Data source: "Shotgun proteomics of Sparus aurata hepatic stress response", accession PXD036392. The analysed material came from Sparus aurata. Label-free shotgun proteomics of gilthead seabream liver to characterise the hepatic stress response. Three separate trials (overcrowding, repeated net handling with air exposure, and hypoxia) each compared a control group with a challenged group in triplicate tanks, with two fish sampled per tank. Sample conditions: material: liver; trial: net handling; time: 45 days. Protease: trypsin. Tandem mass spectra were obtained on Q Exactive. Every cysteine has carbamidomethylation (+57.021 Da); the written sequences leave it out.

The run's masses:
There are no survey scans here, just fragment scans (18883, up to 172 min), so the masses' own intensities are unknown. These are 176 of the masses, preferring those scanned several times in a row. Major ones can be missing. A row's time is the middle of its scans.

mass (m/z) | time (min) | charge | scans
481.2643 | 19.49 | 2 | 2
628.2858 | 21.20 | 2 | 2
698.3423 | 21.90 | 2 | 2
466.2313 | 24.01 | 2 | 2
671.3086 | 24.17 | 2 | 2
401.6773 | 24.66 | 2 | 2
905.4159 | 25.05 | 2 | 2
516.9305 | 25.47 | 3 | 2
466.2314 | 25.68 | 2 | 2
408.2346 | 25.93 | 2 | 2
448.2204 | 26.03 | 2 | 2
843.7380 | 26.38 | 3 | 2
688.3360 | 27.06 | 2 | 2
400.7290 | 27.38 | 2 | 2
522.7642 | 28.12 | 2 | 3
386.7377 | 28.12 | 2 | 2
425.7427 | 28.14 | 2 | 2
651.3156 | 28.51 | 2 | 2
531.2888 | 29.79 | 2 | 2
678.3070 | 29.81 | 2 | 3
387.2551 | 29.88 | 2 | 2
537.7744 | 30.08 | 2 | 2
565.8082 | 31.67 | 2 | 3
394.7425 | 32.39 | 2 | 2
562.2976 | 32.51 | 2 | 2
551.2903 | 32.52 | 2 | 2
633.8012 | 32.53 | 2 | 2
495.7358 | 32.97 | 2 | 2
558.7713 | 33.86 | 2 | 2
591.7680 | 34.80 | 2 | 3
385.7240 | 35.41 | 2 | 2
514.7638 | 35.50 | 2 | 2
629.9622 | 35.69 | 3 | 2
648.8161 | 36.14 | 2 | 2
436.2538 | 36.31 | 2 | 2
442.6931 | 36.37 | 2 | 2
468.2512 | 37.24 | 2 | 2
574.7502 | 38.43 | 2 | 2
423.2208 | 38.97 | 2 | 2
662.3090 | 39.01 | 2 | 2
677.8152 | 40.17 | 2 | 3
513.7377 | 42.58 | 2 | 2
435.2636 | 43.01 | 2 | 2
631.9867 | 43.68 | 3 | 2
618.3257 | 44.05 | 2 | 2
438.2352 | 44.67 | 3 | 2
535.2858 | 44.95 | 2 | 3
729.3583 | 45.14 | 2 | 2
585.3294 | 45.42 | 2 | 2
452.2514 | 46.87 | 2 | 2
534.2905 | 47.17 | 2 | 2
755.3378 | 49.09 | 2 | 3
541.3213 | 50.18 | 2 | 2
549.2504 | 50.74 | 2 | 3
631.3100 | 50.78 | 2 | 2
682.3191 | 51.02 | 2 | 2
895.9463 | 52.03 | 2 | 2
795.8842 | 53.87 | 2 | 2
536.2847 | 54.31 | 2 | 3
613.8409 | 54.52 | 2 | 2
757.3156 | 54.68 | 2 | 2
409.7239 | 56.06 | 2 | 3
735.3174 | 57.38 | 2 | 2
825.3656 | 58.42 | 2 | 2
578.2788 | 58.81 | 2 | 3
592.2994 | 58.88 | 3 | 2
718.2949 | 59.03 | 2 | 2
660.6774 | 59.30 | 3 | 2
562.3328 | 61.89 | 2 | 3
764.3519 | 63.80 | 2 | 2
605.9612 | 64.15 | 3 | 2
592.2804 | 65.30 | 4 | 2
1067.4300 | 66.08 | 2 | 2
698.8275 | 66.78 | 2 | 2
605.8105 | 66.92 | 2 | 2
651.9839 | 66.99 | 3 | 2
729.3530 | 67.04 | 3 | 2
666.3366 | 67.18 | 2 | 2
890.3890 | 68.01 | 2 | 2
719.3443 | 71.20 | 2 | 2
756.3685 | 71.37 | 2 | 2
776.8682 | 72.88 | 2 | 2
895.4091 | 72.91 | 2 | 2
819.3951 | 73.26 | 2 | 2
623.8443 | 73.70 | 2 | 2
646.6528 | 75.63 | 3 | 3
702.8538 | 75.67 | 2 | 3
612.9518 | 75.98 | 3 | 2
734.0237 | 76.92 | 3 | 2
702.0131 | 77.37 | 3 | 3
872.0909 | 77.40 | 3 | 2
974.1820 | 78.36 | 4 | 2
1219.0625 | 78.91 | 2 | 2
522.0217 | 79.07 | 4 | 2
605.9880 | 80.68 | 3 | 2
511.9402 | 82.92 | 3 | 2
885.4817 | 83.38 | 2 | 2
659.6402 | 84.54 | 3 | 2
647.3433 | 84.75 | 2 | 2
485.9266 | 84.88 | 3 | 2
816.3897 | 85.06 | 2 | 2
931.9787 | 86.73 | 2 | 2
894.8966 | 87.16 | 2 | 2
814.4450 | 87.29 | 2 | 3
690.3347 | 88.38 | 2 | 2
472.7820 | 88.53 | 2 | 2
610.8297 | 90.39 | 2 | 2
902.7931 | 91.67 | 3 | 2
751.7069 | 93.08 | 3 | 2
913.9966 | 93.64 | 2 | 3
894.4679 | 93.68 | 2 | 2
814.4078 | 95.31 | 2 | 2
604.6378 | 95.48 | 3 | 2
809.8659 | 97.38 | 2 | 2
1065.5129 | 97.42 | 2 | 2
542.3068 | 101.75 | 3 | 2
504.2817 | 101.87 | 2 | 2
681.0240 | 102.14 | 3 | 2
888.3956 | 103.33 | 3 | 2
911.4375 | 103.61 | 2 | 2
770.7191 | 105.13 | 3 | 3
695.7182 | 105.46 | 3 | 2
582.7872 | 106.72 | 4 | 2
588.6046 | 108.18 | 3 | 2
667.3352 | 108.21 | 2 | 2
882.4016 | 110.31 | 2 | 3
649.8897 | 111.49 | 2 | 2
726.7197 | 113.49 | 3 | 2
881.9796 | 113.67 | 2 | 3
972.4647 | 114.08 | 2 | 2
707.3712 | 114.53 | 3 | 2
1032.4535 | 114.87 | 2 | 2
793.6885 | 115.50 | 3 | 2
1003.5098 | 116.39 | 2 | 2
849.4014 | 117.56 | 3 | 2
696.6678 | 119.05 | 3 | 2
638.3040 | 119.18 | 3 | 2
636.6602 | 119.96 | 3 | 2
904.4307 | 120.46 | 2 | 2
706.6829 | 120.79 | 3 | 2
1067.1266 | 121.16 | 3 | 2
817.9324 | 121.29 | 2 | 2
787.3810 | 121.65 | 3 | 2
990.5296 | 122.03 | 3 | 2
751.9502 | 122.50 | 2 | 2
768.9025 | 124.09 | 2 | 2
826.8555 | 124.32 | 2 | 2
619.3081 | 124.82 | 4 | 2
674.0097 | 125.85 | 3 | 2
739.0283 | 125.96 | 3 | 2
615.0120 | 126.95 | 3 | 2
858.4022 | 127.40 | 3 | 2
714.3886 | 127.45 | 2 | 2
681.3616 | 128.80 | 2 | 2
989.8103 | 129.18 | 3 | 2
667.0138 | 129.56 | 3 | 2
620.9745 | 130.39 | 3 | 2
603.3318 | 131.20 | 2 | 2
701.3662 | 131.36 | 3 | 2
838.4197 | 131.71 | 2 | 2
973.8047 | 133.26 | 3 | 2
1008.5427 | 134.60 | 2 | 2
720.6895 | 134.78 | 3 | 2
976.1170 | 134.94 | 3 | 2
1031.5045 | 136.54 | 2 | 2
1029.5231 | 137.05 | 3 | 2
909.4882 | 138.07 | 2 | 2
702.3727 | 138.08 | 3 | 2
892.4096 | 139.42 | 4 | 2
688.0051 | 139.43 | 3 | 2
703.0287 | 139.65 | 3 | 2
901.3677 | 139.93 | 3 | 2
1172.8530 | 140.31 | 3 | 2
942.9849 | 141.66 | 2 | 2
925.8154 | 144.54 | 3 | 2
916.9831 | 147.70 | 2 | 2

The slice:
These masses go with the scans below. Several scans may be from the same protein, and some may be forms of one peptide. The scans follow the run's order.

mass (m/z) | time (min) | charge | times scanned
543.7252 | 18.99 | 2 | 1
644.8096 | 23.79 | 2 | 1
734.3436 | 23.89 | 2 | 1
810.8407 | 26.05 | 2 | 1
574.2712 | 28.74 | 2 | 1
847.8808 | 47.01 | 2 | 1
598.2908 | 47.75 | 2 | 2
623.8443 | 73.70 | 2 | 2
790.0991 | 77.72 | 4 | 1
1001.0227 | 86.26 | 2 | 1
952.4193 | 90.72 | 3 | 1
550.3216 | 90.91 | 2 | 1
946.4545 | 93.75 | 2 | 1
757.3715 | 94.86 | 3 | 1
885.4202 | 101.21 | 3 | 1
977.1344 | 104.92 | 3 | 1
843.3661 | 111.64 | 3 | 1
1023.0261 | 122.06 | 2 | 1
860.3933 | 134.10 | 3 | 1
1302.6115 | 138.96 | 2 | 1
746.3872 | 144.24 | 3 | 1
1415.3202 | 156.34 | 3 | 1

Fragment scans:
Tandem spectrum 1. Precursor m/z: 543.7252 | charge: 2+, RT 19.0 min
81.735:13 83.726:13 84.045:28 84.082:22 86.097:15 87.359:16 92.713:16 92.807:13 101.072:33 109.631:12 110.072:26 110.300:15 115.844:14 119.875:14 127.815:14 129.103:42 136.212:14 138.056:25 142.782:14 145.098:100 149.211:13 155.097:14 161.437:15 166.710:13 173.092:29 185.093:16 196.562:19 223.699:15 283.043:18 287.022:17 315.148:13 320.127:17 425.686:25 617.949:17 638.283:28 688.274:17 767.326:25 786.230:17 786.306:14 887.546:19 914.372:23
Hits:
* TAM[Oxidation]EDTM[Oxidation]QK (very likely)
Source protein: UMP-CMP kinase (CMPK1, A0A671WXY1)
Fragment annotation: 638.283 y5 | 767.326 y6 | 173.092 b2 | 320.127 b3 | 129.103 y1-H2O | 145.098 a2 | 84.045 imm E-H2O | 84.082 imm K-NH3 | 101.072 imm Q

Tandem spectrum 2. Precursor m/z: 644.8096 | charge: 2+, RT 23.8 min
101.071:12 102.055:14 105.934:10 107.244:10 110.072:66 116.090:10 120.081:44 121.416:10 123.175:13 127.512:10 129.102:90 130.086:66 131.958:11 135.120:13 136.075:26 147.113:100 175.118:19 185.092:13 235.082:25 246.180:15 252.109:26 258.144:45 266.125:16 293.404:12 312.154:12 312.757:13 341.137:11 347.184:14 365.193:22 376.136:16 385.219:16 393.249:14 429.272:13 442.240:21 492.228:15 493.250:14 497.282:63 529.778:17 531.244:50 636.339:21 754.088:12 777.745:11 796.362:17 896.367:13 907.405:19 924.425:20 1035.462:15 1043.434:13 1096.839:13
Hits:
* LNHQCGADFVK (near certain)
Source protein: Phosphoacetylglucosamine mutase (PGM3, A0A671WXV4)
Fragment annotation: 147.113 y1 | 246.180 y2 | 393.249 y3 | 636.339 y6 | 796.362 y7 | 924.425 y8 | 531.244 y9++ | 365.193 b3 | 493.250 b4 | 896.367 b8 | 1043.434 b9 | 129.102 y1-H2O | 130.086 y1-NH3 | 907.405 y8-NH3 | 347.184 b3-H2O | 252.109 NH internal | 266.125 HQ internal | 101.071 imm Q | 110.072 imm H | 120.081 imm F

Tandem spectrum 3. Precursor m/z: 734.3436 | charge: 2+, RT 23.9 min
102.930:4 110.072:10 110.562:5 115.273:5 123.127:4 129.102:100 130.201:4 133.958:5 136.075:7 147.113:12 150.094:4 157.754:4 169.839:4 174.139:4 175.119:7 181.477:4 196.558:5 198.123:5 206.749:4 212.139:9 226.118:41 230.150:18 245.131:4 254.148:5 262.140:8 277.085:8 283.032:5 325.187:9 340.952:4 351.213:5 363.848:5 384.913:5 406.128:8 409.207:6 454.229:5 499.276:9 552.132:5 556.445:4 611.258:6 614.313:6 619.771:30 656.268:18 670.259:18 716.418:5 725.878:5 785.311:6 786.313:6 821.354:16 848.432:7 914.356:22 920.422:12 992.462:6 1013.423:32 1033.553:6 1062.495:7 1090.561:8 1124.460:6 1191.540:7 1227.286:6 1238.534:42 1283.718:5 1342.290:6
Hits:
* TKPQVEESCFDK (near certain)
Source protein: Fibronectin (FN1, A0A671XPU4)
Fragment annotation: 147.113 y1 | 262.140 y2 | 409.207 y3 | 656.268 y5 | 785.311 y6 | 914.356 y7 | 1013.423 y8 | 1238.534 y10 | 619.771 y10++ | 230.150 b2 | 129.102 y1-H2O | 1124.460 y9-NH3 | 611.258 y10-NH3++ | 212.139 b2-H2O | 325.187 PQV internal | 454.229 PQVE internal | 786.313 y6 13C

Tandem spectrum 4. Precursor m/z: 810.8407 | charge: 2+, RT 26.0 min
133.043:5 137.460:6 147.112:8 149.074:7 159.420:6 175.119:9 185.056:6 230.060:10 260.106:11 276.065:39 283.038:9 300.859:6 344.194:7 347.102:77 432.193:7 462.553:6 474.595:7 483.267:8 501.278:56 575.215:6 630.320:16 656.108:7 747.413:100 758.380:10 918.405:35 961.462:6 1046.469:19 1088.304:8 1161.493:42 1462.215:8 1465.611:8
Hits:
* CDAIDQCQEPQTR (near certain)
Source protein: Fibronectin (FN1, A0A671XPU4)
Fragment annotation: 175.119 y1 | 501.278 y4 | 630.320 y5 | 758.380 y6 | 918.405 y7 | 1046.469 y8 | 1161.493 y9 | 276.065 b2 | 347.102 b3 | 575.215 b5 | 483.267 y4-H2O | 133.043 a1

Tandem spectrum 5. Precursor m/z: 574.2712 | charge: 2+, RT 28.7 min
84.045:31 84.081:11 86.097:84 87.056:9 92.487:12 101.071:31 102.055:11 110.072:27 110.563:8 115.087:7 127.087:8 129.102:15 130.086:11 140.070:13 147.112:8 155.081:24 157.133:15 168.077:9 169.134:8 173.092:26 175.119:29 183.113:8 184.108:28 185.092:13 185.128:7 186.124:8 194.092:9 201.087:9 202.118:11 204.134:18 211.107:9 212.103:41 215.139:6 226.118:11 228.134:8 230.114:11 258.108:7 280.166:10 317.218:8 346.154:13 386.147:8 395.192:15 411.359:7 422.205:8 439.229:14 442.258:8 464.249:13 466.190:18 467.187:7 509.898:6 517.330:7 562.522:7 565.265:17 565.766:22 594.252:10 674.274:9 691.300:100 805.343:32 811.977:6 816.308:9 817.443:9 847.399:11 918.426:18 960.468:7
Hits:
* QTLNPQMCR (near certain)
Source protein: a variant or close relative of Uncharacterized protein (LOC115574503, A0A671X3S2)
Fragment annotation: 175.119 y1 | 466.190 y3 | 594.252 y4 | 691.300 y5 | 346.154 y5++ | 805.343 y6 | 918.426 y7 | 230.114 b2 | 674.274 y5-NH3 | 212.103 b2-H2O | 439.229 b4-H2O | 101.071 a1 | 202.118 a2 | 565.265 parent-H2O++ | 215.139 TL internal | 226.118 PQ internal | 228.134 LN internal | 84.045 imm Q-NH3 | 86.097 imm L/I | 87.056 imm N | 565.766 parent-H2O++ 13C

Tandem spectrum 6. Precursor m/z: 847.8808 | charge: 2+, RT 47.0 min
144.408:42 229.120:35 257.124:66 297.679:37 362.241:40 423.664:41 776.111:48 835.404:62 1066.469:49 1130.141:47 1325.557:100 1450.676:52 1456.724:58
Hits:
* AANLSGDCAFQNEAAR (very likely)
Source protein: Mitochondrial inner membrane protease ATP23 (ATP23, A0A671YQC2)
Fragment annotation: 835.404 y7 | 1066.469 y9 | 1325.557 y12 | 257.124 b3

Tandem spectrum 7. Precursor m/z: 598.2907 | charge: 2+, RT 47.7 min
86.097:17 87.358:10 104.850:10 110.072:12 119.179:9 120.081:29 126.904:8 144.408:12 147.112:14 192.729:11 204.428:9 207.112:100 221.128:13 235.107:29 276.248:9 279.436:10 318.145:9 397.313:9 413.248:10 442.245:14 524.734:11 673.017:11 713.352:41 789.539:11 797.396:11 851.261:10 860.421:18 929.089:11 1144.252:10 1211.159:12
Hits:
* SFTFGSVDAHK (very likely)
Source protein: Dipeptidyl peptidase 3 (DPP3, A0A671VIP8)
Fragment annotation: 147.112 y1 | 713.352 y7 | 860.421 y8 | 235.107 b2 | 318.145 b3-H2O | 207.112 a2 | 110.072 imm H | 120.081 imm F

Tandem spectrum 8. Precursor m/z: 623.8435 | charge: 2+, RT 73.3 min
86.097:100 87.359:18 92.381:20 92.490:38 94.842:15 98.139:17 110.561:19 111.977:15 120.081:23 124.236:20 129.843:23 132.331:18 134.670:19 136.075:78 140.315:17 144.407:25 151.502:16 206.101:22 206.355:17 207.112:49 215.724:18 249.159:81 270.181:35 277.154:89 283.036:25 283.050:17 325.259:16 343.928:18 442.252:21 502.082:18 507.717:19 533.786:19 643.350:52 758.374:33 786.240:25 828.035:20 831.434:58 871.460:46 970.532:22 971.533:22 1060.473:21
Hits:
* IYVIDVGTNPR (very likely)
Source protein: Methanethiol oxidase (SELENBP1, A0A671U4Y0)
Fragment annotation: 643.350 y6 | 758.374 y7 | 871.460 y8 | 970.532 y9 | 277.154 b2 | 249.159 a2 | 86.097 imm L/I | 136.075 imm Y | 971.533 y9 13C

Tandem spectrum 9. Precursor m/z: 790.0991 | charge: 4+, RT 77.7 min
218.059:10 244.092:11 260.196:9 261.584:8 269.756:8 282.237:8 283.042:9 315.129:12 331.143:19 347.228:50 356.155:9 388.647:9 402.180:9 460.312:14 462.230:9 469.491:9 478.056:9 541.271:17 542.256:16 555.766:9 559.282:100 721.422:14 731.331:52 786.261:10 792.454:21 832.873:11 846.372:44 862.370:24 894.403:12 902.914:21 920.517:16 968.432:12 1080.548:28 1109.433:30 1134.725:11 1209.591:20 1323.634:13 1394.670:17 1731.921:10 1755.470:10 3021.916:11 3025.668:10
Hits:
* CGLANPHTTHCLGSGQIMISCMGDPSGNGK (very likely)
Source protein: Methanethiol oxidase (SELENBP1, A0A671U4Y0)
Fragment annotation: 462.230 y5 | 559.282 y6 | 731.331 y8 | 862.370 y9 | 1109.433 y11 | 218.059 b2 | 331.143 b3 | 402.180 b4 | 846.372 b16++ | 902.914 b17++ | 968.432 b18++ | 541.271 y6-H2O | 542.256 y6-NH3 | 894.403 b17-NH3++ | 356.155 PSGN internal

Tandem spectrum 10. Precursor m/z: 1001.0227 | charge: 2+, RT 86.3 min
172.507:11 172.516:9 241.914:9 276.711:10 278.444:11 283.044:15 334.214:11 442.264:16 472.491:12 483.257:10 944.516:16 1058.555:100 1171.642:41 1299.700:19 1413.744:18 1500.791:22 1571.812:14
Hits:
* TGLGTASNQIGGASEQLLQR (very likely)
Source protein: Perilipin (plin3, A0A671XBN6)
Fragment annotation: 944.516 y8 | 1058.555 y10 | 1171.642 y11 | 1299.700 y12 | 1413.744 y13 | 1571.812 y15 | 483.257 b6-H2O

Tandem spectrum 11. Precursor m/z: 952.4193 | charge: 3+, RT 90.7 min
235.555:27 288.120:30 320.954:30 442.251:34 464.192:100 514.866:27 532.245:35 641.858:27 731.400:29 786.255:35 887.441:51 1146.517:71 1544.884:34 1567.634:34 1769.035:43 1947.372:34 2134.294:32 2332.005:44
Hits:
* ITDAMICAGASGVSSCQGDSGGPLVCER (toss-up)
Source protein: chymotrypsin (CHTRI, Q0GYP6), if the peptide is right
Fragment annotation: 464.192 y3 | 887.441 y8 | 1146.517 y11 | 532.245 b5 | 288.120 TDA internal

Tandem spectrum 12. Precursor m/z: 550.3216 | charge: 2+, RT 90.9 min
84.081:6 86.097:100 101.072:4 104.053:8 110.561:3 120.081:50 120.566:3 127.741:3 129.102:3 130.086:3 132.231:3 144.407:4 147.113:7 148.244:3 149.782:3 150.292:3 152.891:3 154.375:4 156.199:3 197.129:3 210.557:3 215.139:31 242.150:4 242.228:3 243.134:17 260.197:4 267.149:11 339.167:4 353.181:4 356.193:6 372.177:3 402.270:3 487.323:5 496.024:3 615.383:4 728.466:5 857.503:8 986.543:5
Hits:
* IEELQNLLK (near certain)
Source protein: Proteasome activator complex subunit 1 (PSME1, A0A671VJV3)
Fragment annotation: 147.113 y1 | 260.197 y2 | 487.323 y4 | 615.383 y5 | 728.466 y6 | 857.503 y7 | 986.543 y8 | 243.134 b2 | 372.177 b3 | 129.102 y1-H2O | 130.086 y1-NH3 | 215.139 a2 | 242.150 LQ internal | 356.193 LQN internal | 84.081 imm K-NH3 | 86.097 imm L/I | 101.072 imm Q

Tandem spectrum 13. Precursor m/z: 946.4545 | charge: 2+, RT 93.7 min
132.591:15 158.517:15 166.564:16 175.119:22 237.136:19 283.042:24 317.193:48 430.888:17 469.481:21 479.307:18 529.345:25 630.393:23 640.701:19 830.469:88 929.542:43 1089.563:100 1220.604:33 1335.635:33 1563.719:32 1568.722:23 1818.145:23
Hits:
* VTQNNDMCVAETLVAAR (near certain)
Source protein: Selenoprotein J (A0A671UJ02)
Fragment annotation: 175.119 y1 | 317.193 y3 | 529.345 y5 | 630.393 y6 | 830.469 y8 | 929.542 y9 | 1089.563 y10 | 1220.604 y11 | 1335.635 y12 | 1563.719 y14

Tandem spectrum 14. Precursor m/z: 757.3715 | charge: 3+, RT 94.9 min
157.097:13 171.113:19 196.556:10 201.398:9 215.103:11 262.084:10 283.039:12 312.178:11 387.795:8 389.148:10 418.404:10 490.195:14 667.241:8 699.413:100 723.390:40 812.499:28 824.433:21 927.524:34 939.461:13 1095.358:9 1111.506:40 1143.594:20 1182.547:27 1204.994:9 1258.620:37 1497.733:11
Hits:
* AVTCIDLTTLAGDDTPSNIHR (very likely)
Source protein: Deoxyribose-phosphate aldolase (DERA, A0A671TPJ9)
Fragment annotation: 312.178 y2 | 723.390 y6 | 824.433 y7 | 939.461 y8 | 1111.506 y10 | 1182.547 y11 | 1497.733 y14 | 171.113 b2 | 389.148 CID internal | 490.195 TCID internal

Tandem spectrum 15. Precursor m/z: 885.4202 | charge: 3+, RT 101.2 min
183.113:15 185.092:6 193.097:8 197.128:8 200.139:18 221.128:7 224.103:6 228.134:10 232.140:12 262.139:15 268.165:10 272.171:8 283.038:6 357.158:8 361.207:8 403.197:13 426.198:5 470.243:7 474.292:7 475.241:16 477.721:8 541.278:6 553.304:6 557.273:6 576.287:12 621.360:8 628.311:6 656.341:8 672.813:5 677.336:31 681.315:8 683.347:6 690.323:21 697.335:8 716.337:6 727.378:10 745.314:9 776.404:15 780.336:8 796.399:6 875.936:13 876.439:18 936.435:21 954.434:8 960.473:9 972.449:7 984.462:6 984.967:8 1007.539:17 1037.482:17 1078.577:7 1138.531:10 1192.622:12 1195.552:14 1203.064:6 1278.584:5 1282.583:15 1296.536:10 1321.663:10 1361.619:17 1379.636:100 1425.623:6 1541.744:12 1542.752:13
Hits:
* VSPVCLASSSTSVPSGTTCVTTGWGR (near certain)
Source protein: chymotrypsin (CHTRI, Q0GYP6)
Fragment annotation: 232.140 y2 | 475.241 y4 | 576.287 y5 | 677.336 y6 | 776.404 y7 | 936.435 y8 | 1037.482 y9 | 1138.531 y10 | 1195.552 y11 | 1282.583 y12 | 1379.636 y13 | 690.323 y13++ | 656.341 b6 | 727.378 b7 | 1361.619 y13-H2O | 681.315 y13-H2O++ | 796.399 b8-H2O | 185.092 SP internal | 197.128 PV internal | 357.158 PVC internal | 470.243 PVCL internal | 541.278 PVCLA internal | 628.311 PVCLAS internal

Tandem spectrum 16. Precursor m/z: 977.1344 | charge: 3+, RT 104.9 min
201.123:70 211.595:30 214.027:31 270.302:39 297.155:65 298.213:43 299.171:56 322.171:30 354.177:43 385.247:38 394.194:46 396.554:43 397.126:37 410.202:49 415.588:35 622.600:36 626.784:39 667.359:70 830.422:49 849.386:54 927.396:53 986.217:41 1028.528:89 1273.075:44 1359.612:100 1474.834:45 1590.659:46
Hits:
* ALLSPAQGIQVDFDDGNCPTYHNQIR (toss-up)
Source protein: malate synthase (ugl, A0A671VCU3), if the peptide is right
Fragment annotation: 667.359 y5 | 830.422 y6 | 1028.528 y8 | 1359.612 y11 | 1273.075 y22++ | 298.213 b3 | 385.247 b4 | 297.155 PAQ internal | 299.171 QGI internal | 354.177 PAQG internal

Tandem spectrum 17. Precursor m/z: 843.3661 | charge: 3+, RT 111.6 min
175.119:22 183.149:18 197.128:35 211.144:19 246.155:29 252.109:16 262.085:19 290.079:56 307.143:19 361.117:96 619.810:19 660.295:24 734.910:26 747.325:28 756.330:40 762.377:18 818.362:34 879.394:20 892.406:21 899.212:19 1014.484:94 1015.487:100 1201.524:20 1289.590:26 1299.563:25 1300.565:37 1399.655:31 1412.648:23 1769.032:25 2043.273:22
Hits:
* CEAFGWNTYVVDGHDVEELCK (very likely)
Source protein: Transketolase (TKTL2, A0A671UQV0)
Fragment annotation: 307.143 y2 | 892.406 y7 | 1399.655 y12 | 290.079 b2 | 361.117 b3 | 660.295 y5-H2O | 262.085 a2

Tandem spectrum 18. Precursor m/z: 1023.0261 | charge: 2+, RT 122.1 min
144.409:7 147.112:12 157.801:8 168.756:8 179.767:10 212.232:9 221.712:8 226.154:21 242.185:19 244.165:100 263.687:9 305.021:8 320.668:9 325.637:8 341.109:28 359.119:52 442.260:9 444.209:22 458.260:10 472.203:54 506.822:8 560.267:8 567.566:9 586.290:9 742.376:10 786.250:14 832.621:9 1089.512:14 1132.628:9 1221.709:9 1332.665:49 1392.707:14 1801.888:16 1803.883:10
Hits:
* [Formyl]-NTDILKPDYLATVDVDPK (toss-up)
Source protein: Methanethiol oxidase (SELENBP1, A0A671U4Y0), if the peptide is right
Fragment annotation: 147.112 y1 | 244.165 y2 | 458.260 y4 | 1332.665 y12 | 359.119 b3 | 472.203 b4 | 1801.888 b16 | 226.154 y2-H2O | 341.109 b3-H2O | 444.209 a4 | 242.185 LK internal | 560.267 PDYLA internal

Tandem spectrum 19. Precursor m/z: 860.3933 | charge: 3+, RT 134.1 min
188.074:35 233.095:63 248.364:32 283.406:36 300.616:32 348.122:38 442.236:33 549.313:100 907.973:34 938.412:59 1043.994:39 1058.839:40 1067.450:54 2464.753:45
Hits:
* MESFPIEEHWIIECNDGVFAR (toss-up)
Source protein: guanidinoacetate N-methyltransferase (GAMT, A0A671VCU1), if the peptide is right
Fragment annotation: 549.313 y5 | 938.412 y8 | 1067.450 y9 | 348.122 b3 | 233.095 a2

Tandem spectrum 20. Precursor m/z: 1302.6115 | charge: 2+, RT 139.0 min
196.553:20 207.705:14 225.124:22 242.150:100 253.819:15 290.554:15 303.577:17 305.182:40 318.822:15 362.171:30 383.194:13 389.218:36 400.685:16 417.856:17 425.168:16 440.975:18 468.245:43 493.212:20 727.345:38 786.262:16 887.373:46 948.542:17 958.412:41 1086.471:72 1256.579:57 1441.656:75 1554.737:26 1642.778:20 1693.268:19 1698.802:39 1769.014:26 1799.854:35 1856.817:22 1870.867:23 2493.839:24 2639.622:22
Hits:
* LQFVDMATGSLGQGLGAACGMAYTGK (near certain)
Source protein: Transketolase (TKTL2, A0A671UQV0)
Fragment annotation: 305.182 y3 | 468.245 y4 | 727.345 y7 | 887.373 y8 | 958.412 y9 | 1086.471 y11 | 1256.579 y13 | 1441.656 y15 | 1554.737 y16 | 1698.802 y18 | 1799.854 y19 | 1870.867 y20 | 242.150 b2 | 389.218 b3 | 225.124 b2-NH3 | 362.171 FVD internal | 493.212 FVDM internal

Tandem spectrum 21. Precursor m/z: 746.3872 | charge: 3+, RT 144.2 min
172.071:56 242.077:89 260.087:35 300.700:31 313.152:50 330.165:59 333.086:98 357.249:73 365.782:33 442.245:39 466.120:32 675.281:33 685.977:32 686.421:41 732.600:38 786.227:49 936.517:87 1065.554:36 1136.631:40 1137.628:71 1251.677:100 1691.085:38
Hits:
* DGCVLSELINSLYSSNKPIK (very likely)
Source protein: Transgelin (TAGLN, A0A671X4V3)
Fragment annotation: 357.249 y3 | 686.421 y6 | 936.517 y8 | 1136.631 y10 | 333.086 b3 | 330.165 LSE internal

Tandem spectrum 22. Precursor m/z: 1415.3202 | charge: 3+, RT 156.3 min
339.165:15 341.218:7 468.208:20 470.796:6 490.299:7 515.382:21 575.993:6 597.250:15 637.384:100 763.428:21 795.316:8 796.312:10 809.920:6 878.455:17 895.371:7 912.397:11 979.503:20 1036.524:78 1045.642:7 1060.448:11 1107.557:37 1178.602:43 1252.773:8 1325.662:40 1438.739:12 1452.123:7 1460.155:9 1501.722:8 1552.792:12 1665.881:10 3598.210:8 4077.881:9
Hits:
* [Gln->pyro-Glu]-QNLEESEVTNSYFHDDNLMETVLNLFAAGTDTTATTLR (very likely)
Source protein: Uncharacterized protein (LOC115574503, A0A671X3S2)
Fragment annotation: 490.299 y4 | 763.428 y7 | 878.455 y8 | 979.503 y9 | 1036.524 y10 | 1107.557 y11 | 1178.602 y12 | 1325.662 y13 | 1438.739 y14 | 1552.792 y15 | 1665.881 y16 | 339.165 b3 | 468.208 b4 | 597.250 b5 | 912.397 b8 | 1460.155 b25++ | 795.316 b7-H2O | 895.371 b8-NH3 | 341.218 LNL internal

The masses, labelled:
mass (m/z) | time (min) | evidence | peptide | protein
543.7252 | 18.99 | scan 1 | TAM[Oxidation]EDTM[Oxidation]QK | CMPK1
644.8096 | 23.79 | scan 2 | LNHQCGADFVK | PGM3
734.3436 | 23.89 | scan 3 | TKPQVEESCFDK | FN1
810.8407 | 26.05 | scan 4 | CDAIDQCQEPQTR | FN1
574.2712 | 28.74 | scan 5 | QTLNPQMCR | a variant or close relative of Uncharacterized protein (A0A671X3S2)
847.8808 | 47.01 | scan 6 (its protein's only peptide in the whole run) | AANLSGDCAFQNEAAR | ATP23 (rests on one peptide)
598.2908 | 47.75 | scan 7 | SFTFGSVDAHK | DPP3
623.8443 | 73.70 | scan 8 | IYVIDVGTNPR | SELENBP1
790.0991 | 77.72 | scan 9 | CGLANPHTTHCLGSGQIMISCMGDPSGNGK | SELENBP1
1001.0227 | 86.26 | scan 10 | TGLGTASNQIGGASEQLLQR | plin3
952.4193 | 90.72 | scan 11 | ITDAMICAGASGVSSCQGDSGGPLVCER (uncertain) | CHTRI, if the peptide is right
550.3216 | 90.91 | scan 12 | IEELQNLLK | PSME1
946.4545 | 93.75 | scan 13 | VTQNNDMCVAETLVAAR | Selenoprotein J (A0A671UJ02)
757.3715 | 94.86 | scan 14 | AVTCIDLTTLAGDDTPSNIHR | DERA
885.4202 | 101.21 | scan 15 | VSPVCLASSSTSVPSGTTCVTTGWGR | CHTRI
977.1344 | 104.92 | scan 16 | ALLSPAQGIQVDFDDGNCPTYHNQIR (uncertain) | ugl, if the peptide is right
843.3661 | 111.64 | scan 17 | CEAFGWNTYVVDGHDVEELCK | TKTL2
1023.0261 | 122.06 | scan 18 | [Formyl]-NTDILKPDYLATVDVDPK (only a guess) | SELENBP1, if the peptide is right
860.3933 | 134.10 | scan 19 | MESFPIEEHWIIECNDGVFAR (uncertain) | GAMT, if the peptide is right
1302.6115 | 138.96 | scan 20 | LQFVDMATGSLGQGLGAACGMAYTGK | TKTL2
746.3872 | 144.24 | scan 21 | DGCVLSELINSLYSSNKPIK | TAGLN
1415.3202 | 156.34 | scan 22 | [Gln->pyro-Glu]-QNLEESEVTNSYFHDDNLMETVLNLFAAGTDTTATTLR | Uncharacterized protein (A0A671X3S2)

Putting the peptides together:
- Scans 3 and 4: 2 peptides of Fibronectin (FN1, A0A671XPU4). These scans cover residues 87-98 and 546-558 of its 2413 residues.
- Scans 5 and 22: 2 peptides of Uncharacterized protein (LOC115574503, A0A671X3S2) or of its close relatives.
- Scans 8 and 9: 2 peptides of Methanethiol oxidase (SELENBP1, A0A671U4Y0). These scans cover residues 104-114 and 131-160 of its 460 residues. Scan 18 may belong here too.
- Scans 17 and 20: 2 peptides of Transketolase (TKTL2, A0A671UQV0). These scans cover residues 115-140 and 206-226 of its 626 residues.